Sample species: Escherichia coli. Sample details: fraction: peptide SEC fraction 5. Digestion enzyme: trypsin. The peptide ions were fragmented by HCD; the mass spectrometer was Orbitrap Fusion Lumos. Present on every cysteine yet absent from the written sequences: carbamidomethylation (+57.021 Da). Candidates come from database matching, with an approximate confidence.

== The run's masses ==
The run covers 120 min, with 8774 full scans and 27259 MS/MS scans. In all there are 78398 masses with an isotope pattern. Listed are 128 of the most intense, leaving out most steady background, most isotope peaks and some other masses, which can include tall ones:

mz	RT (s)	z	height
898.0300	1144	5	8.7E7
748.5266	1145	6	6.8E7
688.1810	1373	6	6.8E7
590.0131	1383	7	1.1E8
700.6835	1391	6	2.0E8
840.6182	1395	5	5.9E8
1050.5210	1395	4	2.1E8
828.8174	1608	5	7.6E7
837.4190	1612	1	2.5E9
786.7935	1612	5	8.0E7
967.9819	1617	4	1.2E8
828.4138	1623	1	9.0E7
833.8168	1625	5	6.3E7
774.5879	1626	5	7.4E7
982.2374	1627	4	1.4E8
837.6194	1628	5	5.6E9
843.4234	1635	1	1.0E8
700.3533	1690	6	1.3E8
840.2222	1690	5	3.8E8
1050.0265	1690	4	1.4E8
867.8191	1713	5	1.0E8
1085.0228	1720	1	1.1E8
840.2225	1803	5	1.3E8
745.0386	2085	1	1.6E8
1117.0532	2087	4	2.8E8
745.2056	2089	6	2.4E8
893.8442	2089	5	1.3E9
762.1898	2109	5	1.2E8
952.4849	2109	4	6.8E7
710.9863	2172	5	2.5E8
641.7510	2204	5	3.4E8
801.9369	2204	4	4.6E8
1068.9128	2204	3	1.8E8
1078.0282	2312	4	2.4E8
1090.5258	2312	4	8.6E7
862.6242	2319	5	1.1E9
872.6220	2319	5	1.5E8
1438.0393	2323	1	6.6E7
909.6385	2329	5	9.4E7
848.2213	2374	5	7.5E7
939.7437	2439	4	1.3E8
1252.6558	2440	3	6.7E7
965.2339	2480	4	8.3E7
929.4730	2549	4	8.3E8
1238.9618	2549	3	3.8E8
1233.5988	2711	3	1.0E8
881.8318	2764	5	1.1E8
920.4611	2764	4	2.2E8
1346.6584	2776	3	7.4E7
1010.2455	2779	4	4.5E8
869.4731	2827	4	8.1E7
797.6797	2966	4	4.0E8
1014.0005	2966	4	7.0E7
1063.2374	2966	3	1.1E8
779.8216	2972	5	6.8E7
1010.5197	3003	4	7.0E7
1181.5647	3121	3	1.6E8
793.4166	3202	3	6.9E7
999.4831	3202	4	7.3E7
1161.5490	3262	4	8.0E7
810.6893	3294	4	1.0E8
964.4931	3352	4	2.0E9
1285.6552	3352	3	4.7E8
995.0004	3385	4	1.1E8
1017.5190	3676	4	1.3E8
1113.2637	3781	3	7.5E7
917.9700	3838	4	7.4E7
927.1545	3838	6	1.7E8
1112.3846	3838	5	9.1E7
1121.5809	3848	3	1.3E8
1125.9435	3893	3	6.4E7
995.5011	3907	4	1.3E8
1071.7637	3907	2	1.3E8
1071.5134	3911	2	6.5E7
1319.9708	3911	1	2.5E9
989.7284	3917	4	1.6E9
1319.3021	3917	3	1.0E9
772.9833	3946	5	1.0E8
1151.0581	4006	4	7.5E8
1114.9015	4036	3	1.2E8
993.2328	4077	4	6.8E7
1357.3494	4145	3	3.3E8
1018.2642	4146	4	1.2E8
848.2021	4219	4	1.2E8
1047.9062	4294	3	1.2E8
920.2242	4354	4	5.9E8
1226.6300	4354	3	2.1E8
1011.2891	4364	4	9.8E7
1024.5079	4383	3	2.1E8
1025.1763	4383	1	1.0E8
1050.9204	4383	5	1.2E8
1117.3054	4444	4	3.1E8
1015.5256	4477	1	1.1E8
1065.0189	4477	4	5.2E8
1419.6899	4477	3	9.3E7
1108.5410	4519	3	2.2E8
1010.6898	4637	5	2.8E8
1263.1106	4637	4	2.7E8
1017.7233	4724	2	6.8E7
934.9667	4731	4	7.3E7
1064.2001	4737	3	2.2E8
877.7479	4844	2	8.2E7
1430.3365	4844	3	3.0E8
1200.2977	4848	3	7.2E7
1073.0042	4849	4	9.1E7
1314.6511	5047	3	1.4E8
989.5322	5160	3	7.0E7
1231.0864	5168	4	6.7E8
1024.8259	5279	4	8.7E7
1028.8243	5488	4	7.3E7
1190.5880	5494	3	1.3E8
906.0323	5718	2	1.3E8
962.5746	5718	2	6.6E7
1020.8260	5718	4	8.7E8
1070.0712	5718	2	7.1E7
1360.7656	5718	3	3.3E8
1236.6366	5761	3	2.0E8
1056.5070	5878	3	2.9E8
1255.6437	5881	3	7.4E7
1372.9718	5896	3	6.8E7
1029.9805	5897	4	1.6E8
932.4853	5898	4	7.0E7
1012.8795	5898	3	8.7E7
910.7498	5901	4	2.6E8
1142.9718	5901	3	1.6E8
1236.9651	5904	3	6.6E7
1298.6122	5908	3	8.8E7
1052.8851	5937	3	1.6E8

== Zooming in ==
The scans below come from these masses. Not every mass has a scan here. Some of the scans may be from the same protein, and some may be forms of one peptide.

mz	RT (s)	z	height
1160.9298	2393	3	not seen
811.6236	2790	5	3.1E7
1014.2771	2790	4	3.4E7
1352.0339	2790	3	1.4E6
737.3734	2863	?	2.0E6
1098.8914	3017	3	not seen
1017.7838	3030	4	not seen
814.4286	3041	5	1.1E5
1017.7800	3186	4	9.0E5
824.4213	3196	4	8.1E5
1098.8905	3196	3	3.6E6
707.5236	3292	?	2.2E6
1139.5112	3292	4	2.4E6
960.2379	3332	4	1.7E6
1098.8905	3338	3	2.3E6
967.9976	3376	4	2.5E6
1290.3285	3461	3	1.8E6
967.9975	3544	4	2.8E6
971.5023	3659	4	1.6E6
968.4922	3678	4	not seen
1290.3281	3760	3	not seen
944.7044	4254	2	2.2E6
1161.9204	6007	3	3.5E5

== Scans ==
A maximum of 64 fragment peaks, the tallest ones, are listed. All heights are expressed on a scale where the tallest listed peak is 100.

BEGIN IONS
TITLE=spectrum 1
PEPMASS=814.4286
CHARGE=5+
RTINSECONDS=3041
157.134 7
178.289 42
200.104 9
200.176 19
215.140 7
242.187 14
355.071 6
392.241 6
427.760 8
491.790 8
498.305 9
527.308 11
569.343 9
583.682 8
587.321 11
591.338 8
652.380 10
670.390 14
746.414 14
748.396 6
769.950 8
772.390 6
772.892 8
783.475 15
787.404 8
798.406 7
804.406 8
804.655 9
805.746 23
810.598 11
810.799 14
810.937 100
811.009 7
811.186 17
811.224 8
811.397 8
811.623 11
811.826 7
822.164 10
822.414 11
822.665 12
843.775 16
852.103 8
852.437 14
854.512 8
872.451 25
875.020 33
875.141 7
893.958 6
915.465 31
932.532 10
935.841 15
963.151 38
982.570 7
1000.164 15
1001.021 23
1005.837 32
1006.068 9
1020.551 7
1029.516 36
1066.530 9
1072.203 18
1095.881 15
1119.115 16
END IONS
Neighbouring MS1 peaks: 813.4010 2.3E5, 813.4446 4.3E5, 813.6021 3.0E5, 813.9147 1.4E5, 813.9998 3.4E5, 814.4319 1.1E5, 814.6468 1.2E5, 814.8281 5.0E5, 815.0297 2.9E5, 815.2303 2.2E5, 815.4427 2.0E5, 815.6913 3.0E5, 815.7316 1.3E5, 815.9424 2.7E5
Putative IDs:
* AKNALATIAQAQE(me)ESLGDNKPADDLLNLEGVDRDLAFK (prob. 0.15)
* AKNALATIAQAQEE(me)SLGDNKPADDLLNLEGVDRDLAFK (prob. 0.15)
* AKNALATIAQAQEESLGD(me)NKPADDLLNLEGVDRDLAFK (prob. 0.05)
From: Transcription termination/antitermination protein NusA (nusA, P0AFF8), if the peptide is right
Fragment annotation, assuming the first:
mz,ion
200.104,int AQ
215.140,int TI
392.241,b8++
427.760,b9++
491.790,b10++
498.305,b5
527.308,b11++
569.343,b6
591.338,b12++
652.380,b7-H2O
670.390,b7
748.396,y20+++
783.475,b8
805.746,y22+++
854.512,b9
872.451,y24+++
915.465,y25+++
963.151,y26+++
982.570,b10
1001.021,y18++
1005.837,y27+++
1020.551,y9
1029.516,y28+++
1072.203,y29+++
1095.881,y30+++

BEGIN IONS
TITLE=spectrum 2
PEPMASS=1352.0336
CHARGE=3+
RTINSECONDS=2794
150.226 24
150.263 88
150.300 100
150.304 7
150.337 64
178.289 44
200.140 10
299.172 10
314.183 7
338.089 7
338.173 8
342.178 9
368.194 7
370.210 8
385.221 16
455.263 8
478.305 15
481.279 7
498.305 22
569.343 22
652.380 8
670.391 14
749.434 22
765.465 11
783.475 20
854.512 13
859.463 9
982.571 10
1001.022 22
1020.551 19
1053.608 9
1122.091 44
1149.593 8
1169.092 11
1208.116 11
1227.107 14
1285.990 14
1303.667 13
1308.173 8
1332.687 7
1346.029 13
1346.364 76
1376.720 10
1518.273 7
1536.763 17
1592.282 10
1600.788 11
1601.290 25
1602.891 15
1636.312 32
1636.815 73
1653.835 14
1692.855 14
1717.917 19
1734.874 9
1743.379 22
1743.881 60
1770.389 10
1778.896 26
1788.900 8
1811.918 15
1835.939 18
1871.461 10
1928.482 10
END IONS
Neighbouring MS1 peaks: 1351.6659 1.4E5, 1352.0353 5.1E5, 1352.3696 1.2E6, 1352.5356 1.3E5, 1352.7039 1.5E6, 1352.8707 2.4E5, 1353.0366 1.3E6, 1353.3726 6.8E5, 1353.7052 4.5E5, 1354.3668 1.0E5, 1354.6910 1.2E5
Putative IDs:
* AKNALATIAQAQEESLGDNKPADDLLNLEGVDRDLAFK (prob. 0.99)
From: Transcription termination/antitermination protein NusA (nusA, P0AFF8)
Fragment annotation:
mz,ion
200.140,b2
299.172,int NAL
314.183,b3
368.194,b4-NH3
370.210,int NALA
385.221,b4
478.305,y4
481.279,b5-NH3
498.305,b5
569.343,b6
652.380,b7-H2O
670.391,b7
749.434,y6
765.465,b8-H2O
783.475,b8
854.512,b9
859.463,y15++
982.571,b10
1001.022,y18++
1020.551,y9
1053.608,b11
1122.091,y20++
1149.593,y10
1169.092,b23++
1208.116,y22++
1308.173,y24++
1346.029,p-H2O+++
1346.364,p-NH3+++
1376.720,y12
1536.763,y28++
1592.282,y29-NH3++
1600.788,y29++
1601.290,y29++ M+1
1602.891,y14
1636.312,y30++
1636.815,y30++ M+1
1692.855,y31++
1717.917,y15
1734.874,y32-NH3++
1743.379,y32++
1743.881,y32++ M+1
1770.389,y33-NH3++
1778.896,y33++
1788.900,b34++
1811.918,b18

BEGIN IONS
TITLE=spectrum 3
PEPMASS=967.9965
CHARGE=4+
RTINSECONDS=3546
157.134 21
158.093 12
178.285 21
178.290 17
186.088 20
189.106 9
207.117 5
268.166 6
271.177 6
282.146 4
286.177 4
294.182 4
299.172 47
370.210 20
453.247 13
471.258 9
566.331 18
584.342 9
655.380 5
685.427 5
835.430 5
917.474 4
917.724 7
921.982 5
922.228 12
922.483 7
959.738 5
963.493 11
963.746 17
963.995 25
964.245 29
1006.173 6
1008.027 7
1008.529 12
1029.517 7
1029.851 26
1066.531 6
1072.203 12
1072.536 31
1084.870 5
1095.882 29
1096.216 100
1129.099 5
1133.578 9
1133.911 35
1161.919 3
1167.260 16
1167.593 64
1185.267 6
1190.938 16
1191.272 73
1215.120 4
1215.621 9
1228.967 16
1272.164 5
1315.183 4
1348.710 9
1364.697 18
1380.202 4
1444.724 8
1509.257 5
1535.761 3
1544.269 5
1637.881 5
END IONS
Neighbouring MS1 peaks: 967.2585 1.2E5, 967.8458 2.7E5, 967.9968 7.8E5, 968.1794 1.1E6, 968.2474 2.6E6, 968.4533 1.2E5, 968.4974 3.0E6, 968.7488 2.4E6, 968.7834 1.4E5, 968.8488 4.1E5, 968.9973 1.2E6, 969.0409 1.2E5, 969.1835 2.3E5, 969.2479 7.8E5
Putative IDs: no confident match

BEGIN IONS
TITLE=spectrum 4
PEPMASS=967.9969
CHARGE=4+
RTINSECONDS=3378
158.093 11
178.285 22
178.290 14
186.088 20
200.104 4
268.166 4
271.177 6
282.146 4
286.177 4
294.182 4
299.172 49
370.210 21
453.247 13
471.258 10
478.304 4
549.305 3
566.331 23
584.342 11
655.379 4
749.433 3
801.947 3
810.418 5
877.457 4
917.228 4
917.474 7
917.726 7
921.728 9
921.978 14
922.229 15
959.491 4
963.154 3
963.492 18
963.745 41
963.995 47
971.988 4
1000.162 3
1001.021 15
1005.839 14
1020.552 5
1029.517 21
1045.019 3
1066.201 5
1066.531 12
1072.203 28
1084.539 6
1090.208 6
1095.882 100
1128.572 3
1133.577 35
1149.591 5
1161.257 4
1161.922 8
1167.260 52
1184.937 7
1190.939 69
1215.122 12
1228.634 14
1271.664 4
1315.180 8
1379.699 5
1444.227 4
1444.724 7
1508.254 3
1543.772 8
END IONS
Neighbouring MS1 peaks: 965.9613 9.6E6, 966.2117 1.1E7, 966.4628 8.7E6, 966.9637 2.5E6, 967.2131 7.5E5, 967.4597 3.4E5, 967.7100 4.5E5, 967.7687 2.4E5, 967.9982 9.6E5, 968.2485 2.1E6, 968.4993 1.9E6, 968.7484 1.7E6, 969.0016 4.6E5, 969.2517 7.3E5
Putative IDs: no peptide assigned

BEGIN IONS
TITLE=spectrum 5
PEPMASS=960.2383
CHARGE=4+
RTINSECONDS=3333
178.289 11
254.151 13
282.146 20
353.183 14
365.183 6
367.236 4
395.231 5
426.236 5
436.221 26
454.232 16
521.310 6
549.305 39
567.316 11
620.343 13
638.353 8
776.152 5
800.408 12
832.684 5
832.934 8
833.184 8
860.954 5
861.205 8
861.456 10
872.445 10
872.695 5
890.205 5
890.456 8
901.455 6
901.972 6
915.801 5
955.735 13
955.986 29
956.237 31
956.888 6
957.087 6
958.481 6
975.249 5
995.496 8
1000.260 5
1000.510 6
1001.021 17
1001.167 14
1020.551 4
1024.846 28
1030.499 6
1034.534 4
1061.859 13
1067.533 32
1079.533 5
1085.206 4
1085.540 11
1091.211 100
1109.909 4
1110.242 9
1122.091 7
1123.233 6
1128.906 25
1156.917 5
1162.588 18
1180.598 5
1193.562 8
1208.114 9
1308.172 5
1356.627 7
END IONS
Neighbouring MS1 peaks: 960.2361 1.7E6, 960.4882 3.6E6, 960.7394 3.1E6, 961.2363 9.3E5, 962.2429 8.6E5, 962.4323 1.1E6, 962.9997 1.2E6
Putative IDs:
* N(-nh3)ALATIAQAQEESLGDNKPADDLLNLEGVDRDLAFK (prob. 0.40)
From: Transcription termination/antitermination protein NusA (nusA, P0AFF8), if the peptide is right
Fragment annotation:
mz,ion
254.151,a3
282.146,b3
353.183,b4
426.236,a5
436.221,b5-H2O
454.232,b5
549.305,b6-H2O
567.316,b6
620.343,b7-H2O
638.353,b7
872.445,y24+++
955.735,p-H2O++++
955.986,p-NH3++++
956.237,p-NH3++++ M+1
958.481,y26+++
1001.021,y18++
1001.167,y27+++
1020.551,y9
1024.846,y28+++
1067.533,y29+++
1091.211,y30+++
1122.091,y20++
1128.906,y31+++
1162.588,y32+++
1208.114,y22++
1308.172,y24++

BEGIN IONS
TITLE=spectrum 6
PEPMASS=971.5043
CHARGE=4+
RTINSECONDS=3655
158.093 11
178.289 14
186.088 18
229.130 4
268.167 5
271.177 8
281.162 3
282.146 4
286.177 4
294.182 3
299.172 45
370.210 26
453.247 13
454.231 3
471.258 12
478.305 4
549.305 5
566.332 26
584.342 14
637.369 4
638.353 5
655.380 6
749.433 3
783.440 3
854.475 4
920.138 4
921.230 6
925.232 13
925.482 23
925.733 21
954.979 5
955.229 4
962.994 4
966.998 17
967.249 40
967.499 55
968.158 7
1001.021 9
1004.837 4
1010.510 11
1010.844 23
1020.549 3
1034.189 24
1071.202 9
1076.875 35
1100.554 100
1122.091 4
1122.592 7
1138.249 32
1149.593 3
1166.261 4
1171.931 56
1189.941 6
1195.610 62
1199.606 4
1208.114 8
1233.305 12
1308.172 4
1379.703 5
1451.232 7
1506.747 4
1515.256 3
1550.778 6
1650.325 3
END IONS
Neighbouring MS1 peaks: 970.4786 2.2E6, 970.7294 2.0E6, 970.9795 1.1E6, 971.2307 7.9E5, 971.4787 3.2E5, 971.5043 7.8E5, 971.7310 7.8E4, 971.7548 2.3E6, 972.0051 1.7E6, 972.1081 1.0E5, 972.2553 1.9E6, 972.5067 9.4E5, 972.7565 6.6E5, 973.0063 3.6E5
Compared with scan 2, the neutral mass is about 171.09 Da lighter. Shared peaks include that scan's y4, y6, y9, y10, y18++, y20++, y22++ and y24++. Moved by the same mass, divided by the ion's charge: scan 2's y28++ to 1451.232 (y26++ here), y29++ to 1515.256 (y27++ here), y30++ to 1550.778 (y28++ here).
Putative IDs:
* NALATIAQAQE(me)E(me)SLGDNKPADDLLNLEGVDRDLAFK (prob. 0.90)
From: Transcription termination/antitermination protein NusA (nusA, P0AFF8)
Fragment annotation:
mz,ion
158.093,a2
186.088,b2
268.167,int LAT-H2O
271.177,a3
281.162,b3-H2O
282.146,b3-NH3
286.177,int LAT
294.182,y2
299.172,b3
370.210,b4
453.247,b5-H2O
454.231,b5-NH3
471.258,b5
478.305,y4
566.332,b6-H2O
584.342,b6
637.369,b7-H2O
638.353,b7-NH3
655.380,b7
749.433,y6
783.440,b8
854.475,b9
920.138,y25+++
925.232,y34++++
925.482,y34++++ M+1
925.733,y34++++ M+2
966.998,p-H2O++++
967.249,p-NH3++++
967.499,p-NH3++++ M+1
1001.021,y18++
1010.510,y27+++
1010.844,y27+++ M+1
1020.549,y9
1034.189,y28+++
1076.875,y29+++
1100.554,y30+++
1122.091,y20++
1122.592,y20++ M+1
1138.249,y31+++
1149.593,y10
1171.931,y32+++
1195.610,y33+++
1199.606,y22-NH3++
1208.114,y22++
1233.305,y34+++
1308.172,y24++
1379.703,y25++
1451.232,y26++
1506.747,y27-NH3++
1515.256,y27++
1550.778,y28++
1650.325,y30++

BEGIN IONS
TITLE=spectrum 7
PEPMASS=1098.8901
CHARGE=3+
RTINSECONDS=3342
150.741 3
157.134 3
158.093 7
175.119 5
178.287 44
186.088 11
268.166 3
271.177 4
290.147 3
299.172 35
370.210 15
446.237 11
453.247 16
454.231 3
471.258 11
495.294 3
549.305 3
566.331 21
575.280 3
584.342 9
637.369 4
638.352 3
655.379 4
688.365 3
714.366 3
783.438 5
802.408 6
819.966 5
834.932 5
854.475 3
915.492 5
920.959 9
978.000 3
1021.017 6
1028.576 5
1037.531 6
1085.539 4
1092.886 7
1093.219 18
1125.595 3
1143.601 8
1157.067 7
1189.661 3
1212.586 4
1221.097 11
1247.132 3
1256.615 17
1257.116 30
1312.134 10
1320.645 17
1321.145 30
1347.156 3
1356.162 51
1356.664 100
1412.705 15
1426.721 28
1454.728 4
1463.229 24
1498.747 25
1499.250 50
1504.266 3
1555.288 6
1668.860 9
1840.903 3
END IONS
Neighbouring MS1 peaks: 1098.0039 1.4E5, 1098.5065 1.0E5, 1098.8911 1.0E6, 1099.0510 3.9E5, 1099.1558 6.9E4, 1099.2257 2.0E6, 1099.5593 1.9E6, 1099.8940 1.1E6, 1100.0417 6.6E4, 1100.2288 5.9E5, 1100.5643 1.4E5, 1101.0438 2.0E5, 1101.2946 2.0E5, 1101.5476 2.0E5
Against scan 6, this peptide measures about 588.34 Da lighter. Recurring here: scan 6's b2, b3, b4, b5, b6, b7, b8 and b9. Shifted by that mass, divided by the ion's charge: scan 6's y25++ to 1085.539 (y20++ here), y26++ to 1157.067 (y21++ here), y27++ to 1221.097 (y22++ here), y28++ to 1256.615 (y23++ here), y30++ to 1356.162 (y25++ here).
Putative IDs:
* NALATIAQAQE(me)ESLGDNKPADDLLNLEGVDR (prob. 0.85)
From: Transcription termination/antitermination protein NusA (nusA, P0AFF8)
Fragment annotation:
mz,ion
158.093,a2
175.119,y1
186.088,b2
271.177,a3
290.147,y2
299.172,b3
370.210,b4
446.237,y4
453.247,b5-H2O
454.231,b5-NH3
471.258,b5
566.331,b6-H2O
575.280,y5
584.342,b6
637.369,b7-H2O
638.352,b7-NH3
655.379,b7
688.365,y6
783.438,b8
802.408,y7
834.932,y15++
854.475,b9
915.492,y8
920.959,y17++
1021.017,y19++
1028.576,y9
1085.539,y20++
1092.886,p-H2O+++
1093.219,p-NH3+++
1125.595,b11
1143.601,y10
1157.067,y21++
1212.586,y22-NH3++
1221.097,y22++
1247.132,b24++
1256.615,y23++
1257.116,y23++ M+1
1312.134,y24-NH3++
1320.645,y24++
1321.145,y24++ M+1
1347.156,y25-H2O++
1356.162,y25++
1356.664,y25++ M+1
1412.705,y26++
1426.721,y13
1463.229,y27++
1498.747,y28++
1499.250,y28++ M+1
1555.288,y29++
1668.860,y15
1840.903,y17

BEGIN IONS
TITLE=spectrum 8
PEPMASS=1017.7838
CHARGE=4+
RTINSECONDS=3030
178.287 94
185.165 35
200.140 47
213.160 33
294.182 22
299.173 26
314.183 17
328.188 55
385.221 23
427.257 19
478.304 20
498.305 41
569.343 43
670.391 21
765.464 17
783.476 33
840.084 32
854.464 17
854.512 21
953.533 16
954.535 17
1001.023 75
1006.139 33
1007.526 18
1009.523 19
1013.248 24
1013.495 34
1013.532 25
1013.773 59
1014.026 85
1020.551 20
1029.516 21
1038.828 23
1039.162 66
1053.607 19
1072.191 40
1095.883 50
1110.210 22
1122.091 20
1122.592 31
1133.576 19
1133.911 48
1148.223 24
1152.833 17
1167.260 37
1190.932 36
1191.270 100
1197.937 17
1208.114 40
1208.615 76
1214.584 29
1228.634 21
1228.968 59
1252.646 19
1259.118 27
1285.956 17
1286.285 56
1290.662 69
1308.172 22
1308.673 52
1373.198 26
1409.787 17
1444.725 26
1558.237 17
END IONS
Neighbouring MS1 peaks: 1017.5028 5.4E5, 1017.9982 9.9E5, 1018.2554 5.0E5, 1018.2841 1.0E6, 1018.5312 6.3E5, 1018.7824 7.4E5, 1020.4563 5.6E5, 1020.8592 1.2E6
Putative IDs:
* AKNALATIAQAQE(me)ESLGDNKPADDLLNLEGVDRDLAFK (prob. 0.20)
* AKNALATIAQAQEE(me)SLGDNKPADDLLNLEGVDRDLAFK (prob. 0.20)
From: Transcription termination/antitermination protein NusA (nusA, P0AFF8), if the peptide is right
Fragment annotation, assuming the first:
mz,ion
200.140,b2
294.182,y2
299.173,int NAL
314.183,b3
385.221,b4
478.304,y4
498.305,b5
569.343,b6
670.391,b7
765.464,b8-H2O
783.476,b8
854.512,b9
1001.023,y18++
1013.532,p-NH3++++
1020.551,y9
1029.516,y28+++
1053.607,b11
1095.883,y30+++
1122.091,y20++
1122.592,y20++ M+1
1133.576,y31+++
1133.911,y31+++ M+1
1167.260,y32+++
1190.932,y33+++
1191.270,y33+++ M+1
1208.114,y22++
1208.615,y22++ M+1
1228.634,y34+++
1228.968,y34+++ M+1
1308.172,y24++
1308.673,y24++ M+1

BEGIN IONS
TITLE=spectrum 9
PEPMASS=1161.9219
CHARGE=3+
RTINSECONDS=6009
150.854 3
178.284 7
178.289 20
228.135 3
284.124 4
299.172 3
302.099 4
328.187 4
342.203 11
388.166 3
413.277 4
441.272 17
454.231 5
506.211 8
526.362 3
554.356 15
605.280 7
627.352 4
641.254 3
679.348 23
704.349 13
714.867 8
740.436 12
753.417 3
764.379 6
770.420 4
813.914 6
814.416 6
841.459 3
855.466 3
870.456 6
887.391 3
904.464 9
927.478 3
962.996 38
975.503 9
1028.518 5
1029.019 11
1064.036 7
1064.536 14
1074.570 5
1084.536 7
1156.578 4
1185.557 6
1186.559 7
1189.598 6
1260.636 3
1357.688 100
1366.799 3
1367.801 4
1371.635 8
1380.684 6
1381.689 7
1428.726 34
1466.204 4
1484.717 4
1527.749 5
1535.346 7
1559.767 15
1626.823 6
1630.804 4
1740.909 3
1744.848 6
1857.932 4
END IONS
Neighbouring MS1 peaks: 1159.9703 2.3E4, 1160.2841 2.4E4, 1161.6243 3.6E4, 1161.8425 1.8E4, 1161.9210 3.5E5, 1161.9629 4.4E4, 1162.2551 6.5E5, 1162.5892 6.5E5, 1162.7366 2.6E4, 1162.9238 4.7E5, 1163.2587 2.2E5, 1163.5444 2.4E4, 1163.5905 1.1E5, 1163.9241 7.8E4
Putative IDs:
* IDIVLWDDNPAQFVINAMAPADVASIVVDEDK (prob. 0.99)
From: Transcription termination/antitermination protein NusA (nusA, P0AFF8)
Fragment annotation:
mz,ion
228.135,int IN
284.124,int PAD
299.172,int INA
328.187,int DIV
342.203,b3
388.166,int NAMA
413.277,a4
441.272,b4
454.231,int PADVA
506.211,y4
526.362,a5
554.356,b5
605.280,y5
679.348,y13++
704.349,y6
714.867,y14++
740.436,b6
855.466,b7
904.464,y8
975.503,y9
1074.570,y10
1084.536,b9
1189.598,y11
1260.636,y12
1357.688,y13
1380.684,b12
1381.689,b12 M+1
1428.726,y14
1527.749,b13
1559.767,y15
1626.823,b14
1630.804,y16
1744.848,y17
1857.932,y18

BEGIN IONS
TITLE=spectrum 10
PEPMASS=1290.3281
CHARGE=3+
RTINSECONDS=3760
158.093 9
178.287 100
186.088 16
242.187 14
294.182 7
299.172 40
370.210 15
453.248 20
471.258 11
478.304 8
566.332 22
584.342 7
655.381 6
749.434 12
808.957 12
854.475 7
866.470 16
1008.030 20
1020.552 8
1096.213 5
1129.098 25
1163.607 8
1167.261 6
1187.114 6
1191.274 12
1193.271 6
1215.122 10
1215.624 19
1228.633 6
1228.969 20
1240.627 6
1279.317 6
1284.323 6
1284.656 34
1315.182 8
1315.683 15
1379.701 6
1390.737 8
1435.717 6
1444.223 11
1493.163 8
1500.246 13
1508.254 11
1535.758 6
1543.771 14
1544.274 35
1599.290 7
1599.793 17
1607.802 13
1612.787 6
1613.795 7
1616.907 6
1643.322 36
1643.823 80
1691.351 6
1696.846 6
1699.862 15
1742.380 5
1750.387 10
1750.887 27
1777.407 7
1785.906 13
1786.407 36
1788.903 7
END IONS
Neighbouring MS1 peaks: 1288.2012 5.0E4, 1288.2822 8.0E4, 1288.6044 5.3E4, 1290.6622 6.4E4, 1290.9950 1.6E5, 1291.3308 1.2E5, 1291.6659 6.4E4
Compared with scan 6, the neutral mass is about 14.03 Da lighter. The peaks in common include that scan's b6, b7, b9, y2, y4, y6, y9 and y25++. Shifted by that mass, divided by the ion's charge: that scan's y26++ to 1444.223, y27++ to 1508.254, y28++ to 1543.771, y30++ to 1643.322, y34+++ to 1228.633.
Putative IDs:
* NALATIAQAQEESLGDNKPADDLLNLE(me)GVDRDLAFK (prob. 0.90)
From: Transcription termination/antitermination protein NusA (nusA, P0AFF8)
Fragment annotation:
mz,ion
158.093,a2
186.088,b2
294.182,y2
299.172,b3
370.210,b4
453.248,b5-H2O
471.258,b5
478.304,y4
566.332,b6-H2O
584.342,b6
655.381,b7
749.434,y6
808.957,y14++
854.475,b9
866.470,y15++
1008.030,y18++
1020.552,y9
1129.098,y20++
1163.607,y10
1215.122,y22++
1215.624,y22++ M+1
1228.633,y34+++
1228.969,y34+++ M+1
1240.627,b12
1284.323,p-H2O+++
1284.656,p-NH3+++
1315.182,y24++
1315.683,y24++ M+1
1379.701,y25++
1390.737,y12
1435.717,y26-NH3++
1444.223,y26++
1508.254,y27++
1543.771,y28++
1544.274,y28++ M+1
1599.290,y29-NH3++
1599.793,y29-NH3++ M+1
1607.802,y29++
1612.787,b16
1613.795,b16 M+1
1616.907,y14
1643.322,y30++
1643.823,y30++ M+1
1691.351,y31-NH3++
1699.862,y31++
1750.387,y32++
1750.887,y32++ M+1
1777.407,y33-NH3++
1785.906,y33++
1786.407,y33++ M+1

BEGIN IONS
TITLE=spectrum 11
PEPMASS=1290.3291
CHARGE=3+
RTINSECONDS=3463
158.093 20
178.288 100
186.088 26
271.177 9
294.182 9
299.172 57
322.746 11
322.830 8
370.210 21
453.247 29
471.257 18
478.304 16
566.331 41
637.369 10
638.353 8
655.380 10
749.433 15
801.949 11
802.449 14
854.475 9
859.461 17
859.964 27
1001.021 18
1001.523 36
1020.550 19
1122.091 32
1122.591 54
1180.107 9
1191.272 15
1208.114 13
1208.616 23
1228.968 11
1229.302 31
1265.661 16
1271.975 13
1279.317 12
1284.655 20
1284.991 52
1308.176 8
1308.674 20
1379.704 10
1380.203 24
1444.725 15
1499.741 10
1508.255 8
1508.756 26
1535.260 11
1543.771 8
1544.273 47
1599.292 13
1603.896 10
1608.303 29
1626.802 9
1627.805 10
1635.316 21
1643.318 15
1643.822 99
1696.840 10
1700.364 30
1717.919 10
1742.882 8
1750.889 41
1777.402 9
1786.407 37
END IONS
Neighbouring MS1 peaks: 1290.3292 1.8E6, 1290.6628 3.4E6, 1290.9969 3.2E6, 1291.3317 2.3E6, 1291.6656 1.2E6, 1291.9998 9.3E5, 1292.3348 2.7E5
Same precursor as scan 10, but 5 min earlier. A modification may sit on another residue here, which would move the fragments between the two sites. Shared peaks include scan 10's y2, y4, y6, y9, y25++, y27++, y28++ and y30++.
Putative IDs:
* NALATIAQAQEE(me)SLGDNKPADDLLNLEGVDRDLAFK (prob. 0.80)
* NALATIAQAQE(me)ESLGDNKPADDLLNLEGVDRDLAFK (prob. 0.10)
From: Transcription termination/antitermination protein NusA (nusA, P0AFF8)
Fragment annotation, assuming the first:
mz,ion
158.093,a2
186.088,b2
271.177,a3
294.182,y2
299.172,b3
370.210,b4
453.247,b5-H2O
471.257,b5
478.304,y4
566.331,b6-H2O
637.369,b7-H2O
638.353,b7-NH3
655.380,b7
749.433,y6
801.949,y14++
802.449,y14++ M+1
854.475,b9
859.461,y15++
859.964,y15++ M+1
1001.021,y18++
1001.523,y18++ M+1
1020.550,y9
1122.091,y20++
1122.591,y20++ M+1
1208.114,y22++
1208.616,y22++ M+1
1284.655,p-NH3+++
1284.991,p-NH3+++ M+1
1308.176,y24++
1308.674,y24++ M+1
1379.704,y25++
1380.203,y25++ M+1
1444.725,b28-H2O++
1499.741,y27-NH3++
1508.255,y27++
1508.756,y27++ M+1
1535.260,y28-NH3++
1543.771,y28++
1599.292,y29-NH3++
1626.802,b16
1627.805,b16 M+1
1643.318,y30++
1717.919,y15
1777.402,y33-NH3++

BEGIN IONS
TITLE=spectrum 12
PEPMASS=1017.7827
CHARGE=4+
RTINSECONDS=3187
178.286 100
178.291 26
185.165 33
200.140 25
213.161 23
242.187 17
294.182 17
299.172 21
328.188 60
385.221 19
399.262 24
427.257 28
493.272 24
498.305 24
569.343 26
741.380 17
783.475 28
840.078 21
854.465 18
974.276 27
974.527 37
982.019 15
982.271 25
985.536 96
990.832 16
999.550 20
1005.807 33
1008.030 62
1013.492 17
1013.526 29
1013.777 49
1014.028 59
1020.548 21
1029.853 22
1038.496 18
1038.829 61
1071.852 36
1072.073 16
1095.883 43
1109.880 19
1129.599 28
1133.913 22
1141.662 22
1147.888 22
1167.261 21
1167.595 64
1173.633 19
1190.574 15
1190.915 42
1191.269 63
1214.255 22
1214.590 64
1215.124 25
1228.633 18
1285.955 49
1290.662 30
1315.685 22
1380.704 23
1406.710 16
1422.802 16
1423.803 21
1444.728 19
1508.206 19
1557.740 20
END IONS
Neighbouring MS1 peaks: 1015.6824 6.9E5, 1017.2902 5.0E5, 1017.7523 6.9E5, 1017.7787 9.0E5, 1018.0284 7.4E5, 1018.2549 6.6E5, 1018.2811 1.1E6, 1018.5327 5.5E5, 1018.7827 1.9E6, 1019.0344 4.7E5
Putative IDs:
* AKNALATIAQAQEESLGDNKPADDLLNLE(me)GVDRDLAFK (prob. 0.20)
* AKNALATIAQAQEESLGDNKPAD(me)DLLNLEGVDRDLAFK (prob. 0.10)
* AKNALATIAQAQEESLGDNKPADD(me)LLNLEGVDRDLAFK (prob. 0.10)
From: Transcription termination/antitermination protein NusA (nusA, P0AFF8), if the peptide is right
Fragment annotation, assuming the first:
mz,ion
200.140,b2
294.182,y2
299.172,int NAL
385.221,b4
399.262,int LATI
498.305,b5
569.343,b6
783.475,b8
1008.030,y18++
1013.526,p-NH3++++
1013.777,p-NH3++++ M+1
1014.028,p-NH3++++ M+2
1020.548,y9
1072.073,y19++
1095.883,y30+++
1167.261,y32+++
1167.595,y32+++ M+1
1215.124,y22++
1228.633,y34+++
1444.728,b28-NH3++

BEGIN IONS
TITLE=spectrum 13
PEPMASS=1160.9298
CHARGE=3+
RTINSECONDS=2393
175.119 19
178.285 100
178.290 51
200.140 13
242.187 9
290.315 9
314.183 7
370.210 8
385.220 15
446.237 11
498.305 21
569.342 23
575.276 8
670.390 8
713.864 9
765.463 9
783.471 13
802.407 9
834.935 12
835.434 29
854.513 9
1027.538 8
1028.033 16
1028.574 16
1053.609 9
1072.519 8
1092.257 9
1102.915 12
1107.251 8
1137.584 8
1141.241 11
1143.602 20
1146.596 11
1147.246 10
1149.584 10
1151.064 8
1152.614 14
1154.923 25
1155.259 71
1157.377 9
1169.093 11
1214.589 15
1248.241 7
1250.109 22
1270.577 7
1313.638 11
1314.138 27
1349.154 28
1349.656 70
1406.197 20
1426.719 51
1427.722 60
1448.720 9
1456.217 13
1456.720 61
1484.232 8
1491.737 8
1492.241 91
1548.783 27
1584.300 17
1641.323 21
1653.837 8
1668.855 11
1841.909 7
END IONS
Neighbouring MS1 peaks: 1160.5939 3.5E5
Compared with scan 2, this peptide measures about 573.31 Da lighter. Recurring here: scan 2's b3, b4, b5, b6, b7, b8, b9 and b11. Shifted by that mass, divided by the ion's charge: that scan's y28++ to 1250.109 (y23++ here), y29++ to 1314.138 (y24++ here), y30++ to 1349.656 (y25++ here), y31++ to 1406.197 (y26++ here), y32++ to 1456.720 (y27++ here).
Putative IDs:
* AKNALATIAQAQ(deam)EESLGDNKPADDLLNLEGVDR (prob. 0.50)
* AKNALATIAQAQEESLGDN(deam)KPADDLLNLEGVDR (prob. 0.20)
From: Transcription termination/antitermination protein NusA (nusA, P0AFF8), if the peptide is right
Fragment annotation, assuming the first:
mz,ion
175.119,y1
200.140,b2
314.183,b3
370.210,int NALA
385.220,b4
446.237,y4
498.305,b5
569.342,b6
575.276,y5
670.390,b7
713.864,y13++
765.463,b8-H2O
783.471,b8
802.407,y7
834.935,y15++
854.513,b9
1028.033,b20++
1028.574,y9
1053.609,b11
1143.602,y10
1154.923,p-H2O+++
1155.259,p-NH3+++
1214.589,y22++
1250.109,y23++
1314.138,y24++
1349.656,y25++
1406.197,y26++
1426.719,y13
1427.722,y13 M+1
1456.720,y27++
1492.241,y28++
1548.783,y29++
1584.300,y30++
1641.323,y31++
1653.837,b32++
1668.855,y15

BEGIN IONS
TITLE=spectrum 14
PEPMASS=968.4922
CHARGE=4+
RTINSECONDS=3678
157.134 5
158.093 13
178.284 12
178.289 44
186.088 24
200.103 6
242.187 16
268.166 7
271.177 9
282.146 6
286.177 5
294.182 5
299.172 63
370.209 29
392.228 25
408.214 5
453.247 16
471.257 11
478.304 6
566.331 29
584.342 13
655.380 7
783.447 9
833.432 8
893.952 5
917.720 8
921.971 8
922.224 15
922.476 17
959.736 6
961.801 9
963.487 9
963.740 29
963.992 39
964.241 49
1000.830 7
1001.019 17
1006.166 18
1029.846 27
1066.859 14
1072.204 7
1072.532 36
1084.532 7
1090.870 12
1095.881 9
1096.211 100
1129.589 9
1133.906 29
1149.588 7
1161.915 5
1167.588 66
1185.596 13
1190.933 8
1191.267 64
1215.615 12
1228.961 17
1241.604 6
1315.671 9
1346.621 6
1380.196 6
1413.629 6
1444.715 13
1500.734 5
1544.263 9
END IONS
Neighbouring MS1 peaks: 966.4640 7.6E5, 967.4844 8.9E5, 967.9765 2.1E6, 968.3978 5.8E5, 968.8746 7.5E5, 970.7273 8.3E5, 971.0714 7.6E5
Putative IDs: not identified

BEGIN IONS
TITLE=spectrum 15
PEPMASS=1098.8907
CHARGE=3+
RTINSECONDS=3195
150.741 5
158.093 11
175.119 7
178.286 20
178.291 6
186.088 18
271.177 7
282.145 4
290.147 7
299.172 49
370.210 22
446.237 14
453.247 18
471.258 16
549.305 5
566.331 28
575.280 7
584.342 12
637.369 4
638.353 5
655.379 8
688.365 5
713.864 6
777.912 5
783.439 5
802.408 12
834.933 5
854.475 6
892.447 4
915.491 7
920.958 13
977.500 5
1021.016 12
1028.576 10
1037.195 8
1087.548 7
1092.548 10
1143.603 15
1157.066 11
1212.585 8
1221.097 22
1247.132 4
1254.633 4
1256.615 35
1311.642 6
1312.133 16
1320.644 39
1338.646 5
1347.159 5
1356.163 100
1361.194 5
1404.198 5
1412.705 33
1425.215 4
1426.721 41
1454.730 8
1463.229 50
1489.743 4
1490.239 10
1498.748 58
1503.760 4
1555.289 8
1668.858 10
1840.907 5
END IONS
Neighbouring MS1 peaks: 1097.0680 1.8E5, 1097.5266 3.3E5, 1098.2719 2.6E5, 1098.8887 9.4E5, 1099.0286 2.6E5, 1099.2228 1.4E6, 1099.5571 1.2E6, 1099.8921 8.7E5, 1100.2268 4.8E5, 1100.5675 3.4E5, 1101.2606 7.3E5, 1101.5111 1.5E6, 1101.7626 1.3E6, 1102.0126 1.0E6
Same precursor as scan 7, but 2 min earlier. A modification may sit on another residue here, which would move the fragments between the two sites. Shared peaks include scan 7's y22++, y23++, y24++, y25++, y26++, y27++, y28++ and y29++.
Putative IDs:
* NALATIAQAQEE(me)SLGDNKPADDLLNLEGVDR (prob. 0.85)
* NALATIAQAQE(me)ESLGDNKPADDLLNLEGVDR (prob. 0.05)
From: Transcription termination/antitermination protein NusA (nusA, P0AFF8)
Fragment annotation, assuming the first:
mz,ion
158.093,a2
175.119,y1
186.088,b2
271.177,a3
282.145,b3-NH3
290.147,y2
299.172,b3
370.210,b4
446.237,y4
453.247,b5-H2O
471.258,b5
566.331,b6-H2O
575.280,y5
584.342,b6
637.369,b7-H2O
638.353,b7-NH3
655.379,b7
688.365,y6
713.864,y13++
777.912,y14++
783.439,b8
802.408,y7
834.933,y15++
854.475,b9
892.447,y16++
915.491,y8
920.958,y17++
977.500,y18++
1021.016,y19++
1028.576,y9
1037.195,y29+++
1092.548,y20++
1143.603,y10
1157.066,y21++
1212.585,y22-NH3++
1221.097,y22++
1247.132,b24++
1254.633,b12
1256.615,y23++
1312.133,y24-NH3++
1320.644,y24++
1347.159,y25-H2O++
1356.163,y25++
1404.198,y26-NH3++
1412.705,y26++
1425.215,b27++
1426.721,y13
1463.229,y27++
1489.743,y28-H2O++
1490.239,y28-NH3++
1498.748,y28++
1555.289,y29++
1668.858,y15
1840.907,y17

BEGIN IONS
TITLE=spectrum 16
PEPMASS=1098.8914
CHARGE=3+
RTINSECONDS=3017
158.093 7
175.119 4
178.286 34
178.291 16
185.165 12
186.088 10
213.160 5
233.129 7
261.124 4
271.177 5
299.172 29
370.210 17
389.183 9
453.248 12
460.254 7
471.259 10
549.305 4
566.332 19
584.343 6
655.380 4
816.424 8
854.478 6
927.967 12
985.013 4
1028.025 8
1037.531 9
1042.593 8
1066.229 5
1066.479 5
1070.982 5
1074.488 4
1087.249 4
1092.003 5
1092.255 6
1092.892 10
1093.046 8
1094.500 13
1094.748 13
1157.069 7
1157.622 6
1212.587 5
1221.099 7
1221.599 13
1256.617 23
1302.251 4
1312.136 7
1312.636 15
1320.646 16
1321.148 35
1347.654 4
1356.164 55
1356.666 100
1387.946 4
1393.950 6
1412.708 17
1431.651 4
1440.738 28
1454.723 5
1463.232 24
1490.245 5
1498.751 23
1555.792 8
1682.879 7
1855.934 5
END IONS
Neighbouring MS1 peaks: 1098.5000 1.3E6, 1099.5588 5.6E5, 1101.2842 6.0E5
Putative IDs: unidentified

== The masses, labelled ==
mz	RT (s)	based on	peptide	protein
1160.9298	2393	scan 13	AKNALATIAQAQ(deam)EESLGDNKPADDLLNLEGVDR (uncertain)	nusA, if the peptide is right
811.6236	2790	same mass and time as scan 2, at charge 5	AKNALATIAQAQEESLGDNKPADDLLNLEGVDRDLAFK	nusA
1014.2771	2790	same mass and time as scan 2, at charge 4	AKNALATIAQAQEESLGDNKPADDLLNLEGVDRDLAFK	nusA
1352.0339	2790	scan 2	AKNALATIAQAQEESLGDNKPADDLLNLEGVDRDLAFK	nusA
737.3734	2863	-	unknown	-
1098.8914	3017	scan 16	unknown	-
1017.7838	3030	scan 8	AKNALATIAQAQE(me)ESLGDNKPADDLLNLEGVDRDLAFK (only a guess)	nusA, if the peptide is right
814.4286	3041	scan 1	AKNALATIAQAQE(me)ESLGDNKPADDLLNLEGVDRDLAFK (only a guess)	nusA, if the peptide is right
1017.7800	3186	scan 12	AKNALATIAQAQEESLGDNKPADDLLNLE(me)GVDRDLAFK (only a guess)	nusA, if the peptide is right
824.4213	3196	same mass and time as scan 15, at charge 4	NALATIAQAQEE(me)SLGDNKPADDLLNLEGVDR (site uncertain)	nusA
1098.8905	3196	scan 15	NALATIAQAQEE(me)SLGDNKPADDLLNLEGVDR (site uncertain)	nusA
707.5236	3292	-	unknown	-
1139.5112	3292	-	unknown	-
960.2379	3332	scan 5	N(-nh3)ALATIAQAQEESLGDNKPADDLLNLEGVDRDLAFK (only a guess)	nusA, if the peptide is right
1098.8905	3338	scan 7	NALATIAQAQE(me)ESLGDNKPADDLLNLEGVDR	nusA
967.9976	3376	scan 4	unknown	-
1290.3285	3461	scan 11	NALATIAQAQEE(me)SLGDNKPADDLLNLEGVDRDLAFK (site uncertain)	nusA
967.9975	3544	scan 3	unknown	-
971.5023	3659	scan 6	NALATIAQAQE(me)E(me)SLGDNKPADDLLNLEGVDRDLAFK	nusA
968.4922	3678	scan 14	unknown	-
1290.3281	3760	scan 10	NALATIAQAQEESLGDNKPADDLLNLE(me)GVDRDLAFK	nusA
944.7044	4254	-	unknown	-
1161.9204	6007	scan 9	IDIVLWDDNPAQFVINAMAPADVASIVVDEDK	nusA

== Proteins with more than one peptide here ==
- Scans 2, 6, 7, 9, 10, 11 and 15: 4 peptides of Transcription termination/antitermination protein NusA (nusA, P0AFF8). These scans cover residues 271-302 and 410-447 of its 495 residues. Scans 1, 5, 8, 12 and 13 may belong here too.